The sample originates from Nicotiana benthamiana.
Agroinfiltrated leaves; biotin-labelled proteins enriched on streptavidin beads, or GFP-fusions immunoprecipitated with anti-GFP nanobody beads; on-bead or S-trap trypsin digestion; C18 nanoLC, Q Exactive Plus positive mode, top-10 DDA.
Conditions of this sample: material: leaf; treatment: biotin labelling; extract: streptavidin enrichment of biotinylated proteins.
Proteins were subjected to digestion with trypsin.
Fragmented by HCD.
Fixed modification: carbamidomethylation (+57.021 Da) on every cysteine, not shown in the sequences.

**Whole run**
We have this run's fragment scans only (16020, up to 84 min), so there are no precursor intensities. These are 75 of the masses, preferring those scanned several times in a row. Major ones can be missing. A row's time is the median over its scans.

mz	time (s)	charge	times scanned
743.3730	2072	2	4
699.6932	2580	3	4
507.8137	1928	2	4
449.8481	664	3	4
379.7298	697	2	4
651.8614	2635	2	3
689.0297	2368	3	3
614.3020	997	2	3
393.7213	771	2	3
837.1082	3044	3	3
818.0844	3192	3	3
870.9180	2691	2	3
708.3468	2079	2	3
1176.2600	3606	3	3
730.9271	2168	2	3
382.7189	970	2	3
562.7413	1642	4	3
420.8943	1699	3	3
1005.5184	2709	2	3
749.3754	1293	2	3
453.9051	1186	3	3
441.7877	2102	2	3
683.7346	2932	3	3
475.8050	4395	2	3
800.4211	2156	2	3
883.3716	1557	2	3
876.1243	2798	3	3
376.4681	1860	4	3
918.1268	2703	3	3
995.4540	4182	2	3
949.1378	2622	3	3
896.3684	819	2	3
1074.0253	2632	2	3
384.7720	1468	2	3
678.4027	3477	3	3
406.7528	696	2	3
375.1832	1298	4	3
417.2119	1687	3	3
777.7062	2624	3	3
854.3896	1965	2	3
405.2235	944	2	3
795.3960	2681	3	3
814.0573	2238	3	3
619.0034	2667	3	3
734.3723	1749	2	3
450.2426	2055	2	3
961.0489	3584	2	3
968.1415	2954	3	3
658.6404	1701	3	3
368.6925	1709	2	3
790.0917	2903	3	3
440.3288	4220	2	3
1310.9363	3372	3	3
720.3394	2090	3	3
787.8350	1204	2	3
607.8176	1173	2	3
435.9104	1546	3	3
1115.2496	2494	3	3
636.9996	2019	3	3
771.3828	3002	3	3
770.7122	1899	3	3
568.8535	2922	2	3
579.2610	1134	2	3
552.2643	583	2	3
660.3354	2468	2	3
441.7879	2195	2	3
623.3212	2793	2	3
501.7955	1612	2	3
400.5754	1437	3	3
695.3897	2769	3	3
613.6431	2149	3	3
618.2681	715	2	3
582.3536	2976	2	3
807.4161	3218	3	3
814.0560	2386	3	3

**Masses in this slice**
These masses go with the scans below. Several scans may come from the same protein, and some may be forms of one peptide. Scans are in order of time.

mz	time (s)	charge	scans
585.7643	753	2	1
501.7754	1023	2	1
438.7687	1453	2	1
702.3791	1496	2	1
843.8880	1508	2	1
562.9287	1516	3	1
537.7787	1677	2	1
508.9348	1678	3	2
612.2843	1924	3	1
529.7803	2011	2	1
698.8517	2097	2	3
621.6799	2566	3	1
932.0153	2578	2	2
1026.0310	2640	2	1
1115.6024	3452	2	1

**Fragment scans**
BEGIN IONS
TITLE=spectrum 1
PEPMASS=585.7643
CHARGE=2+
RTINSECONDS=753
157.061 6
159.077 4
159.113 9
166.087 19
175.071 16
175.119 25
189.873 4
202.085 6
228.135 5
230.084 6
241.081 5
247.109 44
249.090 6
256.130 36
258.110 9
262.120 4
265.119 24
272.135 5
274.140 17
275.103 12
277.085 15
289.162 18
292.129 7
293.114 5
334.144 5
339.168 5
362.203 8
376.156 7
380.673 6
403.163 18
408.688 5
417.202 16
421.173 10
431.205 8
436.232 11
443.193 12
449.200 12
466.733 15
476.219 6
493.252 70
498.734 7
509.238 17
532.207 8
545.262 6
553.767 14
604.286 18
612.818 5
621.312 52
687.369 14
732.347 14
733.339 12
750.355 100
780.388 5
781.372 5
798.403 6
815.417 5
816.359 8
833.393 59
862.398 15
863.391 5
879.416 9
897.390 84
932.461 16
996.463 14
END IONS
Rank 1: SSVM[Oxidation]EQGFNR, probability 0.99
Protein: Translocase of chloroplast 159, chloroplastic-like (LOC142161645, A0AC58TTH2, Nicotiana tabacum)
Explained peaks:
m/z 175.119: y1+
m/z 289.162: y2+
m/z 436.232: y3+
m/z 493.252: y4+
m/z 621.312: y5+
m/z 750.355: y6+
m/z 897.390: y7+
m/z 449.200: y7++
m/z 996.463: y8+
m/z 498.734: y8++
m/z 175.071: b2+
m/z 274.140: b3+
m/z 421.173: b4+
m/z 272.135: y2-NH3+
m/z 604.286: y5-NH3+
m/z 732.347: y6-H2O+
m/z 833.393: y7-CH4SO+
m/z 417.202: y7-CH4SO++
m/z 932.461: y8-CH4SO+
m/z 466.733: y8-CH4SO++
m/z 157.061: b2-H2O+
m/z 256.130: b3-H2O+
m/z 403.163: b4-H2O+
m/z 532.207: b5-H2O+
m/z 553.767: parent-CH4SO++
m/z 249.090: internal-M[Oxidation]E-CO
m/z 258.110: internal-EQ
m/z 262.120: internal-FN
m/z 277.085: internal-M[Oxidation]E
m/z 334.144: internal-SVM[Oxidation]
m/z 376.156: internal-VM[Oxidation]E

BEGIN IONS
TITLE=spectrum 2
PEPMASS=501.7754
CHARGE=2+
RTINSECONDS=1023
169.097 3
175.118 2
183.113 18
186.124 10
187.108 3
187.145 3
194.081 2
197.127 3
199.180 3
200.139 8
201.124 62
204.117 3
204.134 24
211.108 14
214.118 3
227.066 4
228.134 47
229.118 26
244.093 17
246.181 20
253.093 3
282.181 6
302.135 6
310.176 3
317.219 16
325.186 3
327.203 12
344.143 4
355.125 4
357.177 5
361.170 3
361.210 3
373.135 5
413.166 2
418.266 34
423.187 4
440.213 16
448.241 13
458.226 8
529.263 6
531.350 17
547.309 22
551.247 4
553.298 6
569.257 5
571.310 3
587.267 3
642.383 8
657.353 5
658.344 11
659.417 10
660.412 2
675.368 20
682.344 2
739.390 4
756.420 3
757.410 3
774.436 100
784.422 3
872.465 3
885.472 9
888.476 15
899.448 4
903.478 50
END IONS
Rank 1: VEDQITLGK, probability 0.99
Protein: Translocase of chloroplast 159, chloroplastic-like (LOC142161645, A0AC58TTH2, Nicotiana tabacum)
Explained peaks:
m/z 204.134: y2+
m/z 317.219: y3+
m/z 418.266: y4+
m/z 531.350: y5+
m/z 774.436: y7+
m/z 903.478: y8+
m/z 229.118: b2+
m/z 344.143: b3+
m/z 186.124: y2-H2O+
m/z 187.108: y2-NH3+
m/z 642.383: y6-NH3+
m/z 756.420: y7-H2O+
m/z 757.410: y7-NH3+
m/z 885.472: y8-H2O+
m/z 211.108: b2-H2O+
m/z 201.124: a2+
m/z 244.093: internal-DQ
m/z 355.125: internal-EDQ-H2O
m/z 357.177: internal-DQI
m/z 373.135: internal-EDQ
m/z 458.226: internal-DQIT
Further peaks fit a co-eluting peptide: LNVQVSDVK (2+, m/z 501.29): b2+ 228.134, y2+ 246.181, b3+ 327.203, y3+ 361.210, y4+ 448.241, y5+ 547.309, y6+ 675.368, y8+ 888.476

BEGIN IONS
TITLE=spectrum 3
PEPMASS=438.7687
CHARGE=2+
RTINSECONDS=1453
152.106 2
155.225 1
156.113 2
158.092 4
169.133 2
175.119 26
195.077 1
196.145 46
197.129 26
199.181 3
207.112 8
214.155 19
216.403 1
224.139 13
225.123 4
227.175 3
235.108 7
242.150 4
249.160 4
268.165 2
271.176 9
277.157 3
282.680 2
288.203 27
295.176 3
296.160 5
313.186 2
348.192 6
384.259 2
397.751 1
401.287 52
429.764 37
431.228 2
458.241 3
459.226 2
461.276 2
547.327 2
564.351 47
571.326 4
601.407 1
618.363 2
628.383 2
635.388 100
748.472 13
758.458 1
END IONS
Rank 1: no reliable match

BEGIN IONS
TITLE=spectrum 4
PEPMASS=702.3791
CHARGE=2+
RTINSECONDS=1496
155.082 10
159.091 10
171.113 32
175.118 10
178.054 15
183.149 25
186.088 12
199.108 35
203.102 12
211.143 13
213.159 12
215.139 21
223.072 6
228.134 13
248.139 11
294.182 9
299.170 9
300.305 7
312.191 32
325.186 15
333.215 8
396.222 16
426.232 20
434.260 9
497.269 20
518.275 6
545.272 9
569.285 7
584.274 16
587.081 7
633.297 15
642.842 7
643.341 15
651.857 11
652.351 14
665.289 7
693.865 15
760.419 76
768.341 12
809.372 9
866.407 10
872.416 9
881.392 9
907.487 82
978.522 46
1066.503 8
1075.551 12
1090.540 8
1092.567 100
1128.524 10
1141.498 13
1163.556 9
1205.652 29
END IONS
Rank 1: TPINAFGPATTSVK, probability 0.99
Protein: Translocase of chloroplast 159, chloroplastic-like (LOC142161645, A0AC58TTH2, Nicotiana tabacum)
Explained peaks:
m/z 333.215: y3+
m/z 434.260: y4+
m/z 760.419: y8+
m/z 907.487: y9+
m/z 978.522: y10+
m/z 1092.567: y11+
m/z 1205.652: y12+
m/z 651.857: y13++
m/z 199.108: b2+
m/z 312.191: b3+
m/z 426.232: b4+
m/z 497.269: b5+
m/z 643.341: y13-NH3++
m/z 294.182: b3-H2O+
m/z 171.113: a2+
m/z 693.865: parent-NH3++
m/z 155.082: internal-GP
m/z 183.149: internal-PI-CO
m/z 186.088: internal-NA
m/z 203.102: internal-TT
m/z 211.143: internal-PI
m/z 228.134: internal-IN
m/z 299.170: internal-INA
m/z 325.186: internal-PIN
m/z 396.222: internal-PINA

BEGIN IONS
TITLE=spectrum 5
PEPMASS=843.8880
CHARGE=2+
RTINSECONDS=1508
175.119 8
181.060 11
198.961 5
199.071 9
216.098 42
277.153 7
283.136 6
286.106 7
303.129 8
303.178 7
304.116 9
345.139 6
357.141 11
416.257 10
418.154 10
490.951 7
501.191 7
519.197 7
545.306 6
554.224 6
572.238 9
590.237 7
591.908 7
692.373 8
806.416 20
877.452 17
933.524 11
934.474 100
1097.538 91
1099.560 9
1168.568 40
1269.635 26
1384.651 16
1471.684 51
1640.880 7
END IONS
Rank 1: SQSDTAYGANFELQR, probability 0.99
Protein: Translocase of chloroplast 159, chloroplastic-like (LOC142161645, A0AC58TTH2, Nicotiana tabacum)
Explained peaks:
m/z 175.119: y1+
m/z 303.178: y2+
m/z 416.257: y3+
m/z 545.306: y4+
m/z 692.373: y5+
m/z 806.416: y6+
m/z 877.452: y7+
m/z 934.474: y8+
m/z 1097.538: y9+
m/z 1168.568: y10+
m/z 1269.635: y11+
m/z 1384.651: y12+
m/z 1471.684: y13+
m/z 216.098: b2+
m/z 303.129: b3+
m/z 418.154: b4+
m/z 590.237: b6+
m/z 199.071: b2-NH3+
m/z 286.106: b3-NH3+
m/z 501.191: b5-H2O+
m/z 572.238: b6-H2O+
m/z 304.116: internal-SDT

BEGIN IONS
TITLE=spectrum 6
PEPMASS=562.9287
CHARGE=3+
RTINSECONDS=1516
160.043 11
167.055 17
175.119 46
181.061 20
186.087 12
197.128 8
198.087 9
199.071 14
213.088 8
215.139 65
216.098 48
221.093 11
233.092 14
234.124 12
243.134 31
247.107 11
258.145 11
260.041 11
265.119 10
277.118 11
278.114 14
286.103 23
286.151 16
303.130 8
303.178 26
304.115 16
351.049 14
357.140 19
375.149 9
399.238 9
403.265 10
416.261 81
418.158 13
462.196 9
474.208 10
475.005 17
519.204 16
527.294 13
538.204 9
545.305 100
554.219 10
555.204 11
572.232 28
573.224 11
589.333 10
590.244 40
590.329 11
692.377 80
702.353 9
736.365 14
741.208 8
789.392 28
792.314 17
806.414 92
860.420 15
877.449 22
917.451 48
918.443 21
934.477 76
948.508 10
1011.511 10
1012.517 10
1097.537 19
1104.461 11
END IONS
The same neutral mass as scan 5, in a different charge state and at about the same time. Shared peaks include that scan's y2+, y3+, y4+, y5+, y6+, y7+, y8+ and y9+.
Rank 1: SQSDTAYGANFELQR, probability 0.99
Protein: Translocase of chloroplast 159, chloroplastic-like (LOC142161645, A0AC58TTH2, Nicotiana tabacum)
Explained peaks:
m/z 175.119: y1+
m/z 303.178: y2+
m/z 416.261: y3+
m/z 545.305: y4+
m/z 692.377: y5+
m/z 806.414: y6+
m/z 877.449: y7+
m/z 934.477: y8+
m/z 1097.537: y9+
m/z 216.098: b2+
m/z 303.130: b3+
m/z 418.158: b4+
m/z 519.204: b5+
m/z 590.244: b6+
m/z 286.151: y2-NH3+
m/z 399.238: y3-NH3+
m/z 527.294: y4-H2O+
m/z 789.392: y6-NH3+
m/z 860.420: y7-NH3+
m/z 917.451: y8-NH3+
m/z 198.087: b2-H2O+
m/z 199.071: b2-NH3+
m/z 286.103: b3-NH3+
m/z 572.232: b6-H2O+
m/z 573.224: b6-NH3+
m/z 792.314: b8-H2O+
m/z 186.087: internal-AN
m/z 221.093: internal-YG
m/z 277.118: internal-FE
m/z 304.115: internal-SDT
m/z 375.149: internal-SDTA
m/z 462.196: internal-ANFE
Further peaks fit a co-eluting peptide: LEYNYNSHNVYIM[Oxidation]ADKQK (4+, m/z 562.27): b2+ 243.134, y3+ 403.265, y5+ 589.333, y6+ 736.365, y8+ 1012.517

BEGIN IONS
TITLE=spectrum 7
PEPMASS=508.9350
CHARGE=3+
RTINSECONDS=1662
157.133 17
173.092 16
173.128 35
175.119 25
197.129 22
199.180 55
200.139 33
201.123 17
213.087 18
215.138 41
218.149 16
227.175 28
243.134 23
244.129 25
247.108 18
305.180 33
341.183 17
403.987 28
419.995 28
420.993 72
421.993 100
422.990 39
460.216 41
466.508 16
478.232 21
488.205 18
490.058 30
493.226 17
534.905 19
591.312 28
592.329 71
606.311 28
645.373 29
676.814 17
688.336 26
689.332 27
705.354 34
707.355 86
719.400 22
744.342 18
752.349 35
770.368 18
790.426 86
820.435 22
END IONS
Rank 1: KDFSINLDSSISAK, probability 0.99
Protein: Translocase of chloroplast 159, chloroplastic-like (LOC142161645, A0AC58TTH2, Nicotiana tabacum)
Explained peaks:
m/z 218.149: y2+
m/z 305.180: y3+
m/z 592.329: y6+
m/z 707.355: y7+
m/z 820.435: y8+
m/z 244.129: b2+
m/z 478.232: b4+
m/z 591.312: b5+
m/z 705.354: b6+
m/z 200.139: y2-H2O+
m/z 201.123: y2-NH3+
m/z 460.216: b4-H2O+

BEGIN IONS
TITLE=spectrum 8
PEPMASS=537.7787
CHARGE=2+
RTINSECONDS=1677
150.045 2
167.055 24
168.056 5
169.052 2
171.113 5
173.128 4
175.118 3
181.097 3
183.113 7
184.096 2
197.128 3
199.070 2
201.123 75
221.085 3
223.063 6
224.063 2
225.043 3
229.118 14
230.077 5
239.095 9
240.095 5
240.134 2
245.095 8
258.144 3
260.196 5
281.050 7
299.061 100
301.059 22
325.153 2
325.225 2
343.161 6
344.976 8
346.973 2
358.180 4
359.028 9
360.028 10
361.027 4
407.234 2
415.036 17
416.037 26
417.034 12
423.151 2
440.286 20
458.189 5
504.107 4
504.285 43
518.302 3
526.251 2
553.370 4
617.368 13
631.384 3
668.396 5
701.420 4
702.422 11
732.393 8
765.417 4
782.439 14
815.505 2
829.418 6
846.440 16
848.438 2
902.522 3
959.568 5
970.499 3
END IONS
Rank 1: DLNDLPM[Oxidation]LK, probability 0.99
Protein: Translocase of chloroplast 159, chloroplastic-like (LOC142161645, A0AC58TTH2, Nicotiana tabacum)
Explained peaks:
m/z 260.196: y2+
m/z 407.234: y3+
m/z 504.285: y4+
m/z 617.368: y5+
m/z 732.393: y6+
m/z 846.440: y7+
m/z 229.118: b2+
m/z 343.161: b3+
m/z 458.189: b4+
m/z 440.286: y4-CH4SO+
m/z 553.370: y5-CH4SO+
m/z 668.396: y6-CH4SO+
m/z 782.439: y7-CH4SO+
m/z 829.418: y7-NH3+
m/z 325.153: b3-H2O+
m/z 201.123: a2+
m/z 358.180: internal-LPM[Oxidation]

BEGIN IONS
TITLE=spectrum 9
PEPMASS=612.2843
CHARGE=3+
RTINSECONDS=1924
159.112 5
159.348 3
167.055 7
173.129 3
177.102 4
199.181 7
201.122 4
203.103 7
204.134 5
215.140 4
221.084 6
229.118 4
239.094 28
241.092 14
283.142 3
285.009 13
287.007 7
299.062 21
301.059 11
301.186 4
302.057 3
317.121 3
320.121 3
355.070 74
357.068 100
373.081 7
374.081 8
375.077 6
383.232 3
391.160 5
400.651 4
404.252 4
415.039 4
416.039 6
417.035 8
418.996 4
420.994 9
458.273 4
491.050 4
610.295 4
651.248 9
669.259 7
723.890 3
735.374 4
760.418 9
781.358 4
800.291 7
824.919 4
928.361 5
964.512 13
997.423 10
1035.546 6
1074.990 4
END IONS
Rank 1: HGDNGSTMAGFDIQSIGK, probability 0.99
Protein: Translocase of chloroplast 159, chloroplastic-like (LOC142161645, A0AC58TTH2, Nicotiana tabacum)
Explained peaks:
m/z 204.134: y2+
m/z 159.112: y3++
m/z 404.252: y4+
m/z 760.418: y7+
m/z 964.512: y9+
m/z 1035.546: y10+
m/z 241.092: b5++
m/z 669.259: b7+
m/z 800.291: b8+
m/z 400.651: b8++
m/z 928.361: b10+
m/z 651.248: b7-H2O+

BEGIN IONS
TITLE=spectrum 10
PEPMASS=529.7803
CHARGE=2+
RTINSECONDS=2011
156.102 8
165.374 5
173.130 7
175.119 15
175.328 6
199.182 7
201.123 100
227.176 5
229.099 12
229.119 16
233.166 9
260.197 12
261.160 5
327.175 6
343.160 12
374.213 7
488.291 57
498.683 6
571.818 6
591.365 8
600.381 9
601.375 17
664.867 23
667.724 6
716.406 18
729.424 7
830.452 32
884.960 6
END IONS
Relative to scan 8, the neutral mass is about 16.00 Da lighter. Recurring here: that scan's b2+, b3+ and y2+. Shifted by that mass: that scan's y4+ to 488.291, y5+ to 601.375, y6+ to 716.406, y7+ to 830.452.
Rank 1: DLNDLPMLK, probability 0.99
Protein: Translocase of chloroplast 159, chloroplastic-like (LOC142161645, A0AC58TTH2, Nicotiana tabacum)
Explained peaks:
m/z 260.197: y2+
m/z 488.291: y4+
m/z 601.375: y5+
m/z 716.406: y6+
m/z 830.452: y7+
m/z 229.119: b2+
m/z 343.160: b3+
m/z 374.213: y3-NH3+
m/z 201.123: a2+
m/z 229.099: internal-PM

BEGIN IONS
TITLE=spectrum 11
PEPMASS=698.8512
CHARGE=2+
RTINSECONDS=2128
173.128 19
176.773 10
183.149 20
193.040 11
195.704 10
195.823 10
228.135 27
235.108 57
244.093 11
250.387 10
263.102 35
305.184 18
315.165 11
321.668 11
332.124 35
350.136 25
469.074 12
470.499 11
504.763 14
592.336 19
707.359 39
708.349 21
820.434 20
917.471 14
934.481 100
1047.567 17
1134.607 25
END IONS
Relative to scan 7, the neutral mass is about 128.10 Da lighter. Recurring here: that scan's y3+, y6+, y7+ and y8+. Shifted by that mass: scan 7's b4+ to 350.136 (b3+ here).
Rank 1: DFSINLDSSISAK, probability 0.99
Protein: Translocase of chloroplast 159, chloroplastic-like (LOC142161645, A0AC58TTH2, Nicotiana tabacum)
Explained peaks:
m/z 305.184: y3+
m/z 592.336: y6+
m/z 707.359: y7+
m/z 820.434: y8+
m/z 934.481: y9+
m/z 1047.567: y10+
m/z 1134.607: y11+
m/z 263.102: b2+
m/z 350.136: b3+
m/z 917.471: y9-NH3+
m/z 332.124: b3-H2O+
m/z 235.108: a2+
m/z 228.135: internal-IN
m/z 315.165: internal-SIN

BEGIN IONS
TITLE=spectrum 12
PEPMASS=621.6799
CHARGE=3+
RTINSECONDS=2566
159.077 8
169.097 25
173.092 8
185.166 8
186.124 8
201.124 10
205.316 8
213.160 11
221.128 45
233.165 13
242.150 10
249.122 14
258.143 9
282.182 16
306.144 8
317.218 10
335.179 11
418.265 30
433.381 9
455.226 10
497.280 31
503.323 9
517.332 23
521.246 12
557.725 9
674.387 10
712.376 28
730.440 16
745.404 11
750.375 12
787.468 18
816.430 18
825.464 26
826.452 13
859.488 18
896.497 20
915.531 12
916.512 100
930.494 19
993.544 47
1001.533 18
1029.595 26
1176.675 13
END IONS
Rank 1: TAGGISVTFLGENVVTGLK, probability 0.99
Protein: Translocase of chloroplast 159, chloroplastic-like (LOC142161645, A0AC58TTH2, Nicotiana tabacum)
Explained peaks:
m/z 317.218: y3+
m/z 418.265: y4+
m/z 517.332: y5+
m/z 730.440: y7+
m/z 859.488: y8+
m/z 916.512: y9+
m/z 1029.595: y10+
m/z 1176.675: y11+
m/z 173.092: b2+
m/z 201.124: y4-NH3++
m/z 816.430: b9-H2O+
m/z 258.143: internal-GIS

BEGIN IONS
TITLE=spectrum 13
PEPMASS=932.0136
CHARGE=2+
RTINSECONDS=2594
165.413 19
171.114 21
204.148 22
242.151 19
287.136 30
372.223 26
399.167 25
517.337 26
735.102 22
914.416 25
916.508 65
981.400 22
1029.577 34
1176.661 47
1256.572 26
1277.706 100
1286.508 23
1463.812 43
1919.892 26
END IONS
Same neutral mass as scan 12, at another charge and at about the same time. Shared peaks include that scan's y5+, y9+ and y11+.
Rank 1: TAGGISVTFLGENVVTGLK, probability 0.90
Protein: Translocase of chloroplast 159, chloroplastic-like (LOC142161645, A0AC58TTH2, Nicotiana tabacum)
Explained peaks:
m/z 517.337: y5+
m/z 916.508: y9+
m/z 1176.661: y11+
m/z 1277.706: y12+
m/z 1463.812: y14+
m/z 287.136: b4+
m/z 171.114: internal-GI

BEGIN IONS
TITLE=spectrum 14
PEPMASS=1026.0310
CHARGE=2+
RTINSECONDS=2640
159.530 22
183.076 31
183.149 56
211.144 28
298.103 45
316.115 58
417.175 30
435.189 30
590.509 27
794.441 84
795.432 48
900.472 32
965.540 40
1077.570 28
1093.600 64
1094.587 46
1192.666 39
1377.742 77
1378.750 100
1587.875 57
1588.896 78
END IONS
Rank 1: EADFPIGQVQSTLSMSVIK via the M+1 peak, probability 0.90
Protein: Translocase of chloroplast 159, chloroplastic-like (LOC142161645, A0AC58TTH2, Nicotiana tabacum)
Explained peaks:
m/z 965.540: y9+
m/z 1093.600: y10+
m/z 1192.666: y11+
m/z 1377.742: y13+
m/z 1587.875: y15+
m/z 794.441: y15++
m/z 316.115: b3+
m/z 183.076: b2-H2O+
m/z 298.103: b3-H2O+
m/z 183.149: internal-PI-CO
m/z 211.144: internal-PI
m/z 1378.750: y13+ isotope

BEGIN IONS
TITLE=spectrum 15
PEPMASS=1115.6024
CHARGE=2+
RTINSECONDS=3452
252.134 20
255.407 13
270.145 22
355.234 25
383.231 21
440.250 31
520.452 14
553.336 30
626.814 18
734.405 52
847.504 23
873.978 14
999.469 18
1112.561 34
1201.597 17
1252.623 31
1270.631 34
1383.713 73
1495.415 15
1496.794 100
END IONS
Rank 1: TSSSDHLSLALSAIIPTAIGIY, probability 0.60
Protein: Translocase of chloroplast 159, chloroplastic-like (LOC142161645, A0AC58TTH2, Nicotiana tabacum), if the peptide is right
Explained peaks:
m/z 734.405: y7+
m/z 847.504: y8+
m/z 999.469: b10+
m/z 1112.561: b11+
m/z 1270.631: b13+
m/z 1383.713: b14+
m/z 1496.794: b15+
m/z 1252.623: b13-H2O+
m/z 626.814: b13-H2O++
m/z 252.134: internal-PTA-H2O
m/z 270.145: internal-PTA
m/z 355.234: internal-AIGI
m/z 383.231: internal-IPTA
m/z 440.250: internal-PTAIG
m/z 553.336: internal-PTAIGI

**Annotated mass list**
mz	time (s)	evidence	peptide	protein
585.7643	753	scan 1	SSVM[Oxidation]EQGFNR	Translocase of chloroplast 159, chloroplastic-like (A0AC58TTH2)
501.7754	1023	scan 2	VEDQITLGK	Translocase of chloroplast 159, chloroplastic-like (A0AC58TTH2)
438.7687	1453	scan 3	unknown	-
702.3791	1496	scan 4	TPINAFGPATTSVK	Translocase of chloroplast 159, chloroplastic-like (A0AC58TTH2)
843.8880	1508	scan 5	SQSDTAYGANFELQR	Translocase of chloroplast 159, chloroplastic-like (A0AC58TTH2)
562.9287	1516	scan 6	SQSDTAYGANFELQR	Translocase of chloroplast 159, chloroplastic-like (A0AC58TTH2)
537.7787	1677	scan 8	DLNDLPM[Oxidation]LK	Translocase of chloroplast 159, chloroplastic-like (A0AC58TTH2)
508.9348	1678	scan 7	KDFSINLDSSISAK	Translocase of chloroplast 159, chloroplastic-like (A0AC58TTH2)
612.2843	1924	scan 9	HGDNGSTMAGFDIQSIGK	Translocase of chloroplast 159, chloroplastic-like (A0AC58TTH2)
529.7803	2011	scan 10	DLNDLPMLK	Translocase of chloroplast 159, chloroplastic-like (A0AC58TTH2)
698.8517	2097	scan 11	DFSINLDSSISAK	Translocase of chloroplast 159, chloroplastic-like (A0AC58TTH2)
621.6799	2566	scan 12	TAGGISVTFLGENVVTGLK	Translocase of chloroplast 159, chloroplastic-like (A0AC58TTH2)
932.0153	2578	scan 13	TAGGISVTFLGENVVTGLK	Translocase of chloroplast 159, chloroplastic-like (A0AC58TTH2)
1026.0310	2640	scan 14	EADFPIGQVQSTLSMSVIK via the M+1 peak	Translocase of chloroplast 159, chloroplastic-like (A0AC58TTH2)
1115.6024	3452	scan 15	TSSSDHLSLALSAIIPTAIGIY (uncertain)	Translocase of chloroplast 159, chloroplastic-like (A0AC58TTH2), if the peptide is right

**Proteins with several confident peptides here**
- Scans 1, 2, 4, 5, 6, 7, 8, 9, 10, 11, 12, 13 and 14: 10 peptides of Translocase of chloroplast 159, chloroplastic-like (LOC142161645, A0AC58TTH2, Nicotiana tabacum). These scans cover residues 863-876, 897-906, 936-944, 1280-1311, 1331-1358, 1371-1385 and 1387-1405 of its 1481 residues. Scan 15 may belong here too.